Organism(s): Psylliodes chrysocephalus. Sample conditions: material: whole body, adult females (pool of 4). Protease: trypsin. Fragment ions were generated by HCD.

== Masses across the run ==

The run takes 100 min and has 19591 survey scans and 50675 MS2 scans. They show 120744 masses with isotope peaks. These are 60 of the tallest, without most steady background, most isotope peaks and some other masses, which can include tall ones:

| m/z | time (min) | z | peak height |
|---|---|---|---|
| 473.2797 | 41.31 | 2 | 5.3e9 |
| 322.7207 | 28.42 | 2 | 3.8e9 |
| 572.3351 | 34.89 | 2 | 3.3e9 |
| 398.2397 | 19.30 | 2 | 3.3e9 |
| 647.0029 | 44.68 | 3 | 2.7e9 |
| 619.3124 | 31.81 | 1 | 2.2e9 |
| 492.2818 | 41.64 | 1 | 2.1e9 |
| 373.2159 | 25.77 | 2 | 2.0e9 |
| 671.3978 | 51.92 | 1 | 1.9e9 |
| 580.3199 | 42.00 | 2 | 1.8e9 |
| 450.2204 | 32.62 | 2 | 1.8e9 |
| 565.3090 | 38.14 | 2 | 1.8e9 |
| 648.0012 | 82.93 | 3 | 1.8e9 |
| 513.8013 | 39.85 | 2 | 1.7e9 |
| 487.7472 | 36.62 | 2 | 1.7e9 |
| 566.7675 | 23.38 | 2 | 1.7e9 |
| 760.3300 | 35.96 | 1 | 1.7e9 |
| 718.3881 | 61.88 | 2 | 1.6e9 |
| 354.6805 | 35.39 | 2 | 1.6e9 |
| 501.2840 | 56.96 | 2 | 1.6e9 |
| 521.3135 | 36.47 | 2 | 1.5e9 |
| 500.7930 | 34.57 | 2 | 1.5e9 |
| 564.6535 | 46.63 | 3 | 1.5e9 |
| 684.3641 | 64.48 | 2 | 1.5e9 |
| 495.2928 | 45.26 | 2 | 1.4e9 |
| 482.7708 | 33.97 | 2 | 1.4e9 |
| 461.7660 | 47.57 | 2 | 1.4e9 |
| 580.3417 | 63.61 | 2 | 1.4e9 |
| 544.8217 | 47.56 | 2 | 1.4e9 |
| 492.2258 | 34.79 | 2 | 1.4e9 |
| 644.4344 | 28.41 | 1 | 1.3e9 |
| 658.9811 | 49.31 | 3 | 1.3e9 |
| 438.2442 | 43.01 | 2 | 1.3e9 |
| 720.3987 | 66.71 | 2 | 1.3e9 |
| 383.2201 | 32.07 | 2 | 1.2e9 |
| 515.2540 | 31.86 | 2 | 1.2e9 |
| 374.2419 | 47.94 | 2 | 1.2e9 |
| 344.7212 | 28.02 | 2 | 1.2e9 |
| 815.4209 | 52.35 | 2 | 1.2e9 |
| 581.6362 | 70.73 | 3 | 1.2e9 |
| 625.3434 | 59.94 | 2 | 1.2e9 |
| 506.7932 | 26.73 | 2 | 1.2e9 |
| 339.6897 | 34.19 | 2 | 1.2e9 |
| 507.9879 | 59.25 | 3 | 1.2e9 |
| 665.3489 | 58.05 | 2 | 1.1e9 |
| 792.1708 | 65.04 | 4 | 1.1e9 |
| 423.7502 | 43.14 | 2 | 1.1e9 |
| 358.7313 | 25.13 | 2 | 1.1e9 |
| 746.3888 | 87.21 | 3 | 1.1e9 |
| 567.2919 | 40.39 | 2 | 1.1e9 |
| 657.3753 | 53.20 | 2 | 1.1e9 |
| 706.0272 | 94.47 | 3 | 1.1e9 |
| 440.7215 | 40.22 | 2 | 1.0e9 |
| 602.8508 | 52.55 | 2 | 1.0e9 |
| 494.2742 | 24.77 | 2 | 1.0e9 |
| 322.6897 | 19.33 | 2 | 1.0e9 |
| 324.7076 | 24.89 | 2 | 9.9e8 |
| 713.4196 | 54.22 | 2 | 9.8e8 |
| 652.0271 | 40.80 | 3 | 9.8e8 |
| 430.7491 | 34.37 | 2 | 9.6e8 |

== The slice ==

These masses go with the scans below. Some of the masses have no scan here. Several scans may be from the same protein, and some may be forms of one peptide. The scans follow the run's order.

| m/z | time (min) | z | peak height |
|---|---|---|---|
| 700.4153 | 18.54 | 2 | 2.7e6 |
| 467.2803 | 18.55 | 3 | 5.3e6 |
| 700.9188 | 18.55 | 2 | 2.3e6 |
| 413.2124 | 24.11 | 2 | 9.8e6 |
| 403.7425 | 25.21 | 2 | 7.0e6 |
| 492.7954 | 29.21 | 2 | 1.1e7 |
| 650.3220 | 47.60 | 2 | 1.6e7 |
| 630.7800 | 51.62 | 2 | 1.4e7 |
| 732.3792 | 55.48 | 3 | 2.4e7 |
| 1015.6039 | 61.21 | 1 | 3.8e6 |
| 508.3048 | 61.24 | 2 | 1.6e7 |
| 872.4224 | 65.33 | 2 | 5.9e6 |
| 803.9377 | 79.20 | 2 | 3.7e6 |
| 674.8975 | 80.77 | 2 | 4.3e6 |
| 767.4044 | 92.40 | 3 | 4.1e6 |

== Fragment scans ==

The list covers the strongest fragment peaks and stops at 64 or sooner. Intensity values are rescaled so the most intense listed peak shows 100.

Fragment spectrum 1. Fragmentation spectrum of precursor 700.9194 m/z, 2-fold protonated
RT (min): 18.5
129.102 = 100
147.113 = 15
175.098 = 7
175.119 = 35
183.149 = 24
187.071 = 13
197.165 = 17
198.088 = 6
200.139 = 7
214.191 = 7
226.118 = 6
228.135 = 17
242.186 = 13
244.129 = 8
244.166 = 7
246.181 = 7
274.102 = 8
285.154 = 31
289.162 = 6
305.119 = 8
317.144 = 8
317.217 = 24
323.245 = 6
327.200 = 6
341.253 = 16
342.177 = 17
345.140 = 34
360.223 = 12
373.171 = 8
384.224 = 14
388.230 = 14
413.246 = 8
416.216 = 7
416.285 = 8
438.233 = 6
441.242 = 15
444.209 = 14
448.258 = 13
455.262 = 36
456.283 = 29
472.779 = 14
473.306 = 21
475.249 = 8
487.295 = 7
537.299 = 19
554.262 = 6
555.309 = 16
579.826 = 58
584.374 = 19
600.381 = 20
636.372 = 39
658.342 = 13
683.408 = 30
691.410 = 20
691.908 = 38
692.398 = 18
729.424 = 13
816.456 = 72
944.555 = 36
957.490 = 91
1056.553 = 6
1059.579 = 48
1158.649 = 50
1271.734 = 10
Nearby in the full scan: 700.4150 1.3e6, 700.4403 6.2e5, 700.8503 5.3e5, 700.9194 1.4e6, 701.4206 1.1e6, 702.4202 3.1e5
Peaks accounted for: y1 +R = 175.119; y2 +N = 289.162; y3 +V = 388.230; y4 +V = 487.295; y5 +I = 600.381; y6 +E = 729.424; y7 +S = 816.456; y8 +K = 944.555; y8^2+ = 472.779; y9 +D = 1059.579; y10 +V = 1158.649; y10^2+ = 579.826; y11 +I = 1271.734; y11^2+ = 636.372; b2 +KI = 242.186; b3 +V = 341.253; b4 +D = 456.283; b5 +K = 584.374; b3-18 = 323.245; b6-18^2+ = 327.200; a2 = 214.191; precursor-18^2+ = 691.410; precursor-17^2+ = 691.908; DK internal = 244.129
Best match: KIVDKSEIVVNR at M+1
Assignment confidence: almost certain, 99%
Alternative assignments: nothing close

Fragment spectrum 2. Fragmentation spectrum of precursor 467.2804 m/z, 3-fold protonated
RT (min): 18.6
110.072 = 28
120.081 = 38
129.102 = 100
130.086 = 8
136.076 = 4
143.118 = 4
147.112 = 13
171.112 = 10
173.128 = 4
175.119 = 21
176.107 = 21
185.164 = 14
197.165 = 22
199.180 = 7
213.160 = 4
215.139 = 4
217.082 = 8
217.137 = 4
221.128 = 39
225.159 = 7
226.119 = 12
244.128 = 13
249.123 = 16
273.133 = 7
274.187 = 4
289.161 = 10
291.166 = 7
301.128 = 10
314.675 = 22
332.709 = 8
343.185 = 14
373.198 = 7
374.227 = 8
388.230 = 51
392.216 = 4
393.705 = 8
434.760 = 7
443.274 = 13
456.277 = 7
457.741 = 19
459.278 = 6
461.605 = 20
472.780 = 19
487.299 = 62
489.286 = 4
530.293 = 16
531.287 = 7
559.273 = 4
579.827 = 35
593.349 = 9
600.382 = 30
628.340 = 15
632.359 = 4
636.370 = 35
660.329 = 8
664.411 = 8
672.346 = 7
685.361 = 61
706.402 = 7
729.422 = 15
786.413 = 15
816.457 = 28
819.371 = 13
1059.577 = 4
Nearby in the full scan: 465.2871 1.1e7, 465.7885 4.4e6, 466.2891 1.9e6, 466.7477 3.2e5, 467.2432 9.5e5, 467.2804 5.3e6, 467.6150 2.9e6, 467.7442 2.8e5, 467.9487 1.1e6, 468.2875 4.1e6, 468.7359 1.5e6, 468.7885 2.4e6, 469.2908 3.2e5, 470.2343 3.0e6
Peaks accounted for: y1 +R = 175.119; y2 +N = 289.161; y3 +V = 388.230; y4 +V = 487.299; y5 +I = 600.382; y6 +E = 729.422; y7 +S = 816.457; y8^2+ +K = 472.780; y9 +D = 1059.577; y9^2+ = 530.293; y10^2+ +V = 579.827; y11^2+ +I = 636.370; b4 = 456.277; b2-17 = 225.159; b7-17^2+ = 392.216; precursor-17^3+ = 461.605
Best match: KIVDKSEIVVNR
Assignment confidence: almost certain, 99%
Alternative assignments: nothing close

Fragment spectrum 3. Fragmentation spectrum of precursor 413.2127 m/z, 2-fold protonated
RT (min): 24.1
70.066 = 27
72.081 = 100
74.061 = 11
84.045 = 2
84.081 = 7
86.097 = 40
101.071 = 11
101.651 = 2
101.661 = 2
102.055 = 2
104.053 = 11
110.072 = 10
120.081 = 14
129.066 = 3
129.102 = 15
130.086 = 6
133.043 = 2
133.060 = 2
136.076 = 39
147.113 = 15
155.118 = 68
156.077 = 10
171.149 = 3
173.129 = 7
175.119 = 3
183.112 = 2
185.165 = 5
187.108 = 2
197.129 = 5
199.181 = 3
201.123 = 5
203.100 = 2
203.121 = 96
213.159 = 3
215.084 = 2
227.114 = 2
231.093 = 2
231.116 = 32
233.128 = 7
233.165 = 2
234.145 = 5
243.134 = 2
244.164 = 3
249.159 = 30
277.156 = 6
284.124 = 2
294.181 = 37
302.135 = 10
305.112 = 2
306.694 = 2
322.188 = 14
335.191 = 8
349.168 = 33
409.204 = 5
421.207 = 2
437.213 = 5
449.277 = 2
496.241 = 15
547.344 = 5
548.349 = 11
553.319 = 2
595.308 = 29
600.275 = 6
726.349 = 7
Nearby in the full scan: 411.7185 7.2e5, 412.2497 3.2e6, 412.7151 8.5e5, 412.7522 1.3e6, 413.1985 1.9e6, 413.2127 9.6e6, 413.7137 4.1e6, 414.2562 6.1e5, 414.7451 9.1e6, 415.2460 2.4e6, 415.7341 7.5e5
Peaks accounted for: y1 +K = 147.113; y2 +F = 294.181; y3 +D = 409.204; y4 +S = 496.241; y5 +V = 595.308; y6 +M = 726.349; b2 +VM = 231.116; y1-18 = 129.102; y1-17 = 130.086; y2-17 = 277.156; a2 = 203.121; VS internal = 187.108; VSD-18 internal = 284.124; VSD internal = 302.135; imm(V) = 72.081; imm(K-17) = 84.081; imm(M) = 104.053; imm(F) = 120.081
Best match: VMVSDFK
Assignment confidence: almost certain, 99%
Alternative assignments: nothing close

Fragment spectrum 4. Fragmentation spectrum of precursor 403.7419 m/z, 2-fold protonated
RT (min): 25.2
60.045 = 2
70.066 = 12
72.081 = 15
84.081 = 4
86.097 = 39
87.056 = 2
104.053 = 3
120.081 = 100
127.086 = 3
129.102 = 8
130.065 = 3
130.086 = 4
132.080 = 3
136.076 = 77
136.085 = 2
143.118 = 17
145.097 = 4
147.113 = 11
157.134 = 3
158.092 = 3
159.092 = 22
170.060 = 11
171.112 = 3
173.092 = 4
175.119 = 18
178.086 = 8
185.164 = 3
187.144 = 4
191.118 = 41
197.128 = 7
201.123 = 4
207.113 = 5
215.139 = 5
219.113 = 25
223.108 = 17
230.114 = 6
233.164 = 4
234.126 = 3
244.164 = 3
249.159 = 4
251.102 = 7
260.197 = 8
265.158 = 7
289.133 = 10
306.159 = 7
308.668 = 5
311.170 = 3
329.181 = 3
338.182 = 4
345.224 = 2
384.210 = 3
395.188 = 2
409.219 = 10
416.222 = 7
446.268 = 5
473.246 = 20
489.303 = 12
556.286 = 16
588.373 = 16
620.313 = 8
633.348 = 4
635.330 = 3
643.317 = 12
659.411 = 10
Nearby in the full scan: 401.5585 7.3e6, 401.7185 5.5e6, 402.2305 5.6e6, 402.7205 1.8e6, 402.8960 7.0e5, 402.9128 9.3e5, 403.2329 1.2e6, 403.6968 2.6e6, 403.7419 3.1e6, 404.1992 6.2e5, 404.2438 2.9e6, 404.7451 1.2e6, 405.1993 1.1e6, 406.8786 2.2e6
Peaks accounted for: y1 +K = 147.113; y2 +I = 260.197; y4 +TQ = 489.303; y5 +V = 588.373; y6 +A = 659.411; b2 +FA = 219.113; y1-18 = 129.102; y1-17 = 130.086; a2 = 191.118; AV-28 internal = 143.118; AV internal = 171.112; VT internal = 201.123; TQ internal = 230.114; VTQ-18 internal = 311.170; VTQ internal = 329.181; imm(V) = 72.081; imm(K-17) = 84.081; imm(L/I) = 86.097; imm(F) = 120.081
Best match: FAVTQIK
Assignment confidence: almost certain, 98%
Alternative assignments: nothing close

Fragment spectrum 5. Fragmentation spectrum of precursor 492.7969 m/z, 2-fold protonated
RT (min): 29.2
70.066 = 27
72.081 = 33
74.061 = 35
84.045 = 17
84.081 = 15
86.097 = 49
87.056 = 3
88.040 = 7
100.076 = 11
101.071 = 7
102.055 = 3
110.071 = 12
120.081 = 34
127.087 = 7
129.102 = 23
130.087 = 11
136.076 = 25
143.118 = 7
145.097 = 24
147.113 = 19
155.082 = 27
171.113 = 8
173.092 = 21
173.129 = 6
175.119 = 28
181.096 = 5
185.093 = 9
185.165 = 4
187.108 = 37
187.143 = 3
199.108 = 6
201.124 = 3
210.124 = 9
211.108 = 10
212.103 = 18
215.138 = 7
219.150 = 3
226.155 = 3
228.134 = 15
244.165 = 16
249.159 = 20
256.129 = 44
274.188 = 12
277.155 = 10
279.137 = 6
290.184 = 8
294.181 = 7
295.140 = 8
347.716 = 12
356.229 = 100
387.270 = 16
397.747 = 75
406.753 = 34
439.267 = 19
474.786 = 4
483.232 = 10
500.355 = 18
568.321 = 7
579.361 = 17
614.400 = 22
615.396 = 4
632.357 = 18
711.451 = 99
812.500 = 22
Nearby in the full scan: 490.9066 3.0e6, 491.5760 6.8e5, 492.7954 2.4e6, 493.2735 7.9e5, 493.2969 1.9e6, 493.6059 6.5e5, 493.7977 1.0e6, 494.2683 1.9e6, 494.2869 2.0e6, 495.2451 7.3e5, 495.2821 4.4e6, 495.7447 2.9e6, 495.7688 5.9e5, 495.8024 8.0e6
Peaks accounted for: y1 +R = 175.119; y2 +V = 274.188; y3 +L = 387.270; y4 +L = 500.355; y5 +N = 614.400; y6 +P = 711.451; y6^2+ = 356.229; y7 +T = 812.500; y7^2+ = 406.753; b2 +AT = 173.092; y6-17^2+ = 347.716; y7-18^2+ = 397.747; b2-18 = 155.082; b3-18 = 256.129; a2 = 145.097; TP-28 internal = 171.113; TP-18 internal = 181.096; TP internal = 199.108; PN internal = 212.103; NL internal = 228.134; imm(P) = 70.066; imm(V) = 72.081; imm(T) = 74.061; imm(L/I) = 86.097; imm(N) = 87.056
Best match: ATTPNLLVR
Assignment confidence: almost certain, 99%
Alternative assignments: nothing close

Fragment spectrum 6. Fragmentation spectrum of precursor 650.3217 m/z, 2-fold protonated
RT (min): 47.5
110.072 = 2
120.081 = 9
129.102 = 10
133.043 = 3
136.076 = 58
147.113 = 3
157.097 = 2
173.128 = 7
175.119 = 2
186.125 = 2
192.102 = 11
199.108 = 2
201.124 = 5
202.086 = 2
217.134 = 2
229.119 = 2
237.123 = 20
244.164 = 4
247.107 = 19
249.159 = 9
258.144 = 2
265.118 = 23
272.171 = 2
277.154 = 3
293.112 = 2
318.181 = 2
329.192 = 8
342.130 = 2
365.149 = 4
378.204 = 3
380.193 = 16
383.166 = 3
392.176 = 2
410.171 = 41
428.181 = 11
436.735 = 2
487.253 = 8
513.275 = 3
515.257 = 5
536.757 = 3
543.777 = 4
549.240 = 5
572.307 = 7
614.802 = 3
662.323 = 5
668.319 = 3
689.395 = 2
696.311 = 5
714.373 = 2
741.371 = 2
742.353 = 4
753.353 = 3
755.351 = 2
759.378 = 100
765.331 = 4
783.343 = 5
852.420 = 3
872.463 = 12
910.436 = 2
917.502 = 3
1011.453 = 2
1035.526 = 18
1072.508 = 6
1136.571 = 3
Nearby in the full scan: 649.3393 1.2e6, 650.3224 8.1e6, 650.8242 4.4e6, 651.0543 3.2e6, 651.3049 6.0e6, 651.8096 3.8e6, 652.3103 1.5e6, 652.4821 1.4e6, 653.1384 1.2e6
Peaks accounted for: y1 +R = 175.119; y2 +P = 272.171; y3 +G = 329.192; y5 +GE = 515.257; y6 +F = 662.323; y7 +P = 759.378; y7^2+ = 380.193; y8 +L = 872.463; y8^2+ = 436.735; y9 +Y = 1035.526; y10 +T = 1136.571; b2 +YT = 265.118; b3 +Y = 428.181; y7-18 = 741.371; y7-17 = 742.353; b2-18 = 247.107; b3-18 = 410.171; a2 = 237.123; YL-28 internal = 249.159; YL internal = 277.154; TYL internal = 378.204; imm(F) = 120.081; imm(Y) = 136.076
Best match: YTYLPFGEGPR
Assignment confidence: almost certain, 99%
Alternative assignments: nothing close

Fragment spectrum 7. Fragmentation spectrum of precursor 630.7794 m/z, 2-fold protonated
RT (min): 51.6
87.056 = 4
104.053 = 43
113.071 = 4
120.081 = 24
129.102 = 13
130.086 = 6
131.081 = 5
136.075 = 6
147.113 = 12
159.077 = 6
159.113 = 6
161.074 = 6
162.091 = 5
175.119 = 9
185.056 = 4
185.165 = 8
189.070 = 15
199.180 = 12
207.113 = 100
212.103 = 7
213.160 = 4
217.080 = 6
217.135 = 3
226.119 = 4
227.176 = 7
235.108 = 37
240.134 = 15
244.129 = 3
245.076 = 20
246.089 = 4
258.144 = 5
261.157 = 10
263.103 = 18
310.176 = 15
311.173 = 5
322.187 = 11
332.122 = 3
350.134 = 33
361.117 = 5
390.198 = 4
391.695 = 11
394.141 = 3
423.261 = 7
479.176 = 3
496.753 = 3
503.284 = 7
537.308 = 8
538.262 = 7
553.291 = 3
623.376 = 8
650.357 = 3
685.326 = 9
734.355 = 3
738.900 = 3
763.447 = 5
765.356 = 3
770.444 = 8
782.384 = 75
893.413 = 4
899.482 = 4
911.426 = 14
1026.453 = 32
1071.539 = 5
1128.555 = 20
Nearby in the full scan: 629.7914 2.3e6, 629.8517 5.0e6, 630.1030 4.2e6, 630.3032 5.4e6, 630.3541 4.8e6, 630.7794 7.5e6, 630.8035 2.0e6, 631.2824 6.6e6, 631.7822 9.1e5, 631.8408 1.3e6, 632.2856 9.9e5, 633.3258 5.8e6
Peaks accounted for: y1 +R = 175.119; y2 +F = 322.187; y4 +SE = 538.262; y5 +F = 685.326; y6 +P = 782.384; y6^2+ = 391.695; y7 +E = 911.426; y8 +D = 1026.453; b2 +SF = 235.108; b3 +D = 350.134; b4 +E = 479.176; y6-17 = 765.356; y7-18 = 893.413; b3-18 = 332.122; a2 = 207.113; SE internal = 217.080; DE internal = 245.076; FD internal = 263.103; imm(F) = 120.081
Best match: SFDEPFSEFR
Assignment confidence: almost certain, 99%
Alternative assignments: nothing close

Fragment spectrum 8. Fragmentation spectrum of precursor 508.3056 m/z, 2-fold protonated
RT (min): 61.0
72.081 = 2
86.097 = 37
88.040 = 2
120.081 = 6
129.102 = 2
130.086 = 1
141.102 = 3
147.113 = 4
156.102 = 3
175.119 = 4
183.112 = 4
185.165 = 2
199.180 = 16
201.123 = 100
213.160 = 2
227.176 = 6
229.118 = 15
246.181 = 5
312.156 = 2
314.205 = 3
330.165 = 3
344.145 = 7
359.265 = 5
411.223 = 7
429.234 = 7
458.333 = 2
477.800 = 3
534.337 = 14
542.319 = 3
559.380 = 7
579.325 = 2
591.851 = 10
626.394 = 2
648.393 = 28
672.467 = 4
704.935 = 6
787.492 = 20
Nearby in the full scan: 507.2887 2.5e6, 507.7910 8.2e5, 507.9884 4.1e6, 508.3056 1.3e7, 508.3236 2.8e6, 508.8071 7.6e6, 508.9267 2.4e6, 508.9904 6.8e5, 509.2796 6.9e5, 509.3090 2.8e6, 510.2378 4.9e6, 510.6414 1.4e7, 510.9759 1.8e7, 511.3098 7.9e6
Peaks accounted for: y1 +K = 147.113; y2 +V = 246.181; y3 +I = 359.265; y4 +V = 458.333; y5 +T = 559.380; y6 +I = 672.467; y7 +D = 787.492; b2 +DI = 229.118; b3 +D = 344.145; y1-18 = 129.102; y1-17 = 130.086; a1 = 88.040; a2 = 201.123; VI-28 internal = 185.165; VI internal = 213.160; DIT-18 internal = 312.156; ITV internal = 314.205; DIT internal = 330.165; DITV internal = 429.234; imm(V) = 72.081; imm(L/I) = 86.097
Best match: DIDITVIVK
Assignment confidence: almost certain, 99%
Alternative assignments: nothing close

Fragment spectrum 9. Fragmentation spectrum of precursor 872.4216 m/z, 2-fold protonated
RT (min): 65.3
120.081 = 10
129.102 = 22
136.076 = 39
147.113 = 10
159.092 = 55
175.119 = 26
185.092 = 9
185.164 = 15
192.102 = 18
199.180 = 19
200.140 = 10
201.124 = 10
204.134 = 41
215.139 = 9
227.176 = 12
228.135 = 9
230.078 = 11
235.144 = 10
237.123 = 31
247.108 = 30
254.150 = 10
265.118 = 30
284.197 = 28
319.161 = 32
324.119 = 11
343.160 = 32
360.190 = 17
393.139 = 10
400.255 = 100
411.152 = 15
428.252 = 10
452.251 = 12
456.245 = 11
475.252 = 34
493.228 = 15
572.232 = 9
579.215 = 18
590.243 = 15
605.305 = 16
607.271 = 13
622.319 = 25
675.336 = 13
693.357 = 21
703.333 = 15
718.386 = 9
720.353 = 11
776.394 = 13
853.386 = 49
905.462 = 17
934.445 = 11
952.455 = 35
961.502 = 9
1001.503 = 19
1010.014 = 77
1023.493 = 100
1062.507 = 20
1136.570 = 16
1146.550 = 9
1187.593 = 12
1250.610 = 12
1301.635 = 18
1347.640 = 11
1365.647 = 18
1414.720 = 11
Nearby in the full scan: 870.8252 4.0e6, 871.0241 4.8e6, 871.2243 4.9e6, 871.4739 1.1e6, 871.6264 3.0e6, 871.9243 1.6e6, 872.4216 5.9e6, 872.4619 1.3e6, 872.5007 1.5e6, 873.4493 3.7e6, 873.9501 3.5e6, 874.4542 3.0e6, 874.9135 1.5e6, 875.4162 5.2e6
Peaks accounted for: y1 +K = 147.113; y2 +G = 204.134; y3 +D = 319.161; y5 +GV = 475.252; y6 +F = 622.319; y7 +A = 693.357; y8 +C[+57.0215] = 853.386; y9 +V = 952.455; y10 +A = 1023.493; y11 +I = 1136.570; y12 +N = 1250.610; y13 +D = 1365.647; b2 +YT = 265.118; b4 +LD = 493.228; b5 +N = 607.271; b6 +I = 720.353; y1-18 = 129.102; y9-18 = 934.445; y13-18 = 1347.640; b2-18 = 247.108; b3-18 = 360.190; b5-17 = 590.243; b6-17 = 703.333; a2 = 237.123; NI-28 internal = 200.140; TL internal = 215.139; NI internal = 228.135; DN internal = 230.078; IAV internal = 284.197; LDN internal = 343.160; LDNI internal = 456.245; imm(F) = 120.081; imm(Y) = 136.076
Best match: YTLDNIAVC[+57.0215]AFGVDGK at M+1
Assignment confidence: almost certain, 99%
Alternative assignments: nothing close

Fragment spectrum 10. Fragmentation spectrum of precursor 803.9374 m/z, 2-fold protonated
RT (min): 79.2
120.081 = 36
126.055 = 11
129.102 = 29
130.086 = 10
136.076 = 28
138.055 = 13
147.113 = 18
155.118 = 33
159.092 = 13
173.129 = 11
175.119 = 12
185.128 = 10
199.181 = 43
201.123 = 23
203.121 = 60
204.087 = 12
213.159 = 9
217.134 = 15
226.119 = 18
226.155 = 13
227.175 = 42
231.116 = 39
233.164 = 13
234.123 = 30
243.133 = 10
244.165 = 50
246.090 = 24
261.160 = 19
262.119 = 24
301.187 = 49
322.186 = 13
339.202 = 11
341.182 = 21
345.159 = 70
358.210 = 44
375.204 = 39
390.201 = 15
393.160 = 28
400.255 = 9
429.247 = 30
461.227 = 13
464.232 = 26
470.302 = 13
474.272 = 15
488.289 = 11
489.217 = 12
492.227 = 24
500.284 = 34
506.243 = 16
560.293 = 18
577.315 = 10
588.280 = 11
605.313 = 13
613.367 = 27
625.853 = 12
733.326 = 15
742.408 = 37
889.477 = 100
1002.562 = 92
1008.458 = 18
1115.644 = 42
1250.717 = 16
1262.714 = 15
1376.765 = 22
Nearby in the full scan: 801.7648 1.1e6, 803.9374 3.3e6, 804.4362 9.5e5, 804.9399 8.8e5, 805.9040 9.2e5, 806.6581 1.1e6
Peaks accounted for: y1 +K = 147.113; y2 +P = 244.165; y3 +N = 358.210; y4 +A = 429.247; y5 +A = 500.284; y6 +L = 613.367; y7 +E = 742.408; y8 +F = 889.477; y9 +L = 1002.562; y10 +L = 1115.644; y11 +F = 1262.714; y12 +N = 1376.765; b2 +VM = 231.116; b3 +N = 345.159; b4 +F = 492.227; b5 +L = 605.313; y1-18 = 129.102; y1-17 = 130.086; y2-18 = 226.155; y3-17 = 341.182; b5-17 = 588.280; a2 = 203.121; a4 = 464.232; a5 = 577.315; LA internal = 185.128; LL-28 internal = 199.181; LL internal = 227.175; FL-28 internal = 233.164; NF-28 internal = 234.123; EL internal = 243.133; MN internal = 246.090; FL internal = 261.160; NF internal = 262.119; NFL internal = 375.204; LFE internal = 390.201; MNF internal = 393.160; NFLL internal = 488.289; MNFL internal = 506.243; imm(F) = 120.081
Best match: VMNFLLFELAANPK
Assignment confidence: almost certain, 99%
Alternative assignments: nothing close

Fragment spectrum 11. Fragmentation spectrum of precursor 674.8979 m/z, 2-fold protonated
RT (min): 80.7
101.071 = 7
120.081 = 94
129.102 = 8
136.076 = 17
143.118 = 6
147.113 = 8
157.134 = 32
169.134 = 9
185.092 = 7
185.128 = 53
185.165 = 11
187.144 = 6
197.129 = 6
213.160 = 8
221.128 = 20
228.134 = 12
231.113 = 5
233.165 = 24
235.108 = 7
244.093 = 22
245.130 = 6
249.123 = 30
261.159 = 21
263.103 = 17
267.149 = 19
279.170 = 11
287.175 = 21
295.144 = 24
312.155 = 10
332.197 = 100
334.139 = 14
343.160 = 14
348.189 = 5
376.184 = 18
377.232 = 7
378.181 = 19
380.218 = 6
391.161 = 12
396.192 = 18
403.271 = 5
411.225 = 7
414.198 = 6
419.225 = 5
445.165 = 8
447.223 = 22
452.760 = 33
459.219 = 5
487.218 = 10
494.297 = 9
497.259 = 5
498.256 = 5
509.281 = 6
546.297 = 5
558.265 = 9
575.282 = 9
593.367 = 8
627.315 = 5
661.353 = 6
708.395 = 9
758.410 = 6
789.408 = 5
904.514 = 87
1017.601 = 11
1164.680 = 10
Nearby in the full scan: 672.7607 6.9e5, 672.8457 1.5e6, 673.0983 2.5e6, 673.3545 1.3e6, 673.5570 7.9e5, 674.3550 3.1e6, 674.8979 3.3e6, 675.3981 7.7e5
Peaks accounted for: y1 +K = 147.113; y4 +SFL = 494.297; y5 +V = 593.367; y6 +D = 708.395; y8 +PV = 904.514; y8^2+ = 452.760; y9 +L = 1017.601; b2 +AL = 185.128; b3 +F = 332.197; y1-18 = 129.102; a2 = 157.134; PV-28 internal = 169.134; PV internal = 197.129; LF-28 internal = 233.165; SF internal = 235.108; LF internal = 261.159; PVD internal = 312.155; SFL internal = 348.189; PVDV internal = 411.225; PVDVS internal = 498.256; imm(F) = 120.081
Best match: ALFLPVDVSFLK
Assignment confidence: almost certain, 99%
Alternative assignments: nothing close

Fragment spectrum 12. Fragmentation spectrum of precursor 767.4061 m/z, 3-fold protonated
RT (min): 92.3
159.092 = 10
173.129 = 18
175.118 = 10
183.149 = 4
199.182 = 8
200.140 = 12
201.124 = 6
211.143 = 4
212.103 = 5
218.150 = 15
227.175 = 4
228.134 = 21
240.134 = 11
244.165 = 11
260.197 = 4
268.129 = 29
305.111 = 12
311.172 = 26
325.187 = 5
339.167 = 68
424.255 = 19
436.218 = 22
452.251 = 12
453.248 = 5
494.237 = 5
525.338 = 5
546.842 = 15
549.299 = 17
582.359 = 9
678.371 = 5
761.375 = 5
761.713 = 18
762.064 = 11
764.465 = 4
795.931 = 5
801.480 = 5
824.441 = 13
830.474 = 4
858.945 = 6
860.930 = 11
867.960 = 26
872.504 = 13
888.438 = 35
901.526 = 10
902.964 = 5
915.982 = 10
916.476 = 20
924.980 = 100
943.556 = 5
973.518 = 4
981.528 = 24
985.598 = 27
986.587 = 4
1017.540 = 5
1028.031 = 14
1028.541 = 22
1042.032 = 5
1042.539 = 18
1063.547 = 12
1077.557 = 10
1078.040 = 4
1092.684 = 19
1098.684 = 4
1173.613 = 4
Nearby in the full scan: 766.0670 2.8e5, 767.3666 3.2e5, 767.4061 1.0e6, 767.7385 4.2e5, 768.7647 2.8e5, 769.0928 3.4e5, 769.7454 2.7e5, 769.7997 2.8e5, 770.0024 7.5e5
Peaks accounted for: none
Best match: none found

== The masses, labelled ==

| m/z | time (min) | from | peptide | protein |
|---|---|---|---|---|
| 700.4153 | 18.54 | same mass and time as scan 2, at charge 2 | KIVDKSEIVVNR | Uncharacterized protein (A0A9P0CLP0) |
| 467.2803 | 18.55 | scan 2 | KIVDKSEIVVNR | Uncharacterized protein (A0A9P0CLP0) |
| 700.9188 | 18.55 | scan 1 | KIVDKSEIVVNR at M+1 | Uncharacterized protein (A0A9P0CLP0) |
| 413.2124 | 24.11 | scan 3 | VMVSDFK | Cytochrome P450 (A0A9P0GI74) |
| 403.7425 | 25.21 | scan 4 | FAVTQIK | Cytochrome P450 (A0A9P0GI74) |
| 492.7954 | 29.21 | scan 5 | ATTPNLLVR | Cytochrome P450 (A0A9P0GI74) |
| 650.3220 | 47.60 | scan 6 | YTYLPFGEGPR | Cytochrome P450 (A0A9P0GI74) |
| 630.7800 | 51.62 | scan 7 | SFDEPFSEFR | Cytochrome P450 (A0A9P0GI74) |
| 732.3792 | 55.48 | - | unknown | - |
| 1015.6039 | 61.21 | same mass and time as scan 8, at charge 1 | DIDITVIVK | Uncharacterized protein (A0A9P0CLP0) |
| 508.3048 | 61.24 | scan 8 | DIDITVIVK | Uncharacterized protein (A0A9P0CLP0) |
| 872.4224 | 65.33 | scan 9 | YTLDNIAVC[+57.0215]AFGVDGK at M+1 | Cytochrome P450 (A0A9P0GI74) |
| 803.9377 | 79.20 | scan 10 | VMNFLLFELAANPK | Cytochrome P450 (A0A9P0GI74) |
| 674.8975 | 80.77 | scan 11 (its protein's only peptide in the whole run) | ALFLPVDVSFLK | Aladin seven-bladed propeller domain-containing protein (A0A9P0CSY2) (rests on one peptide) |
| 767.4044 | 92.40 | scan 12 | unknown | - |

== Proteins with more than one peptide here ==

- Scans 1, 2 and 8: 2 peptides of Uncharacterized protein (PSYICH_LOCUS3231, A0A9P0CLP0). These scans cover residues 27-35 and 39-50 of its 242 residues.
- Scans 3, 4, 5, 6, 7, 9 and 10: 7 peptides of Cytochrome P450 (PSYICH_LOCUS11538, A0A9P0GI74). These scans cover residues 73-81, 89-95, 177-202, 304-317, 429-439 and 446-452 of its 497 residues.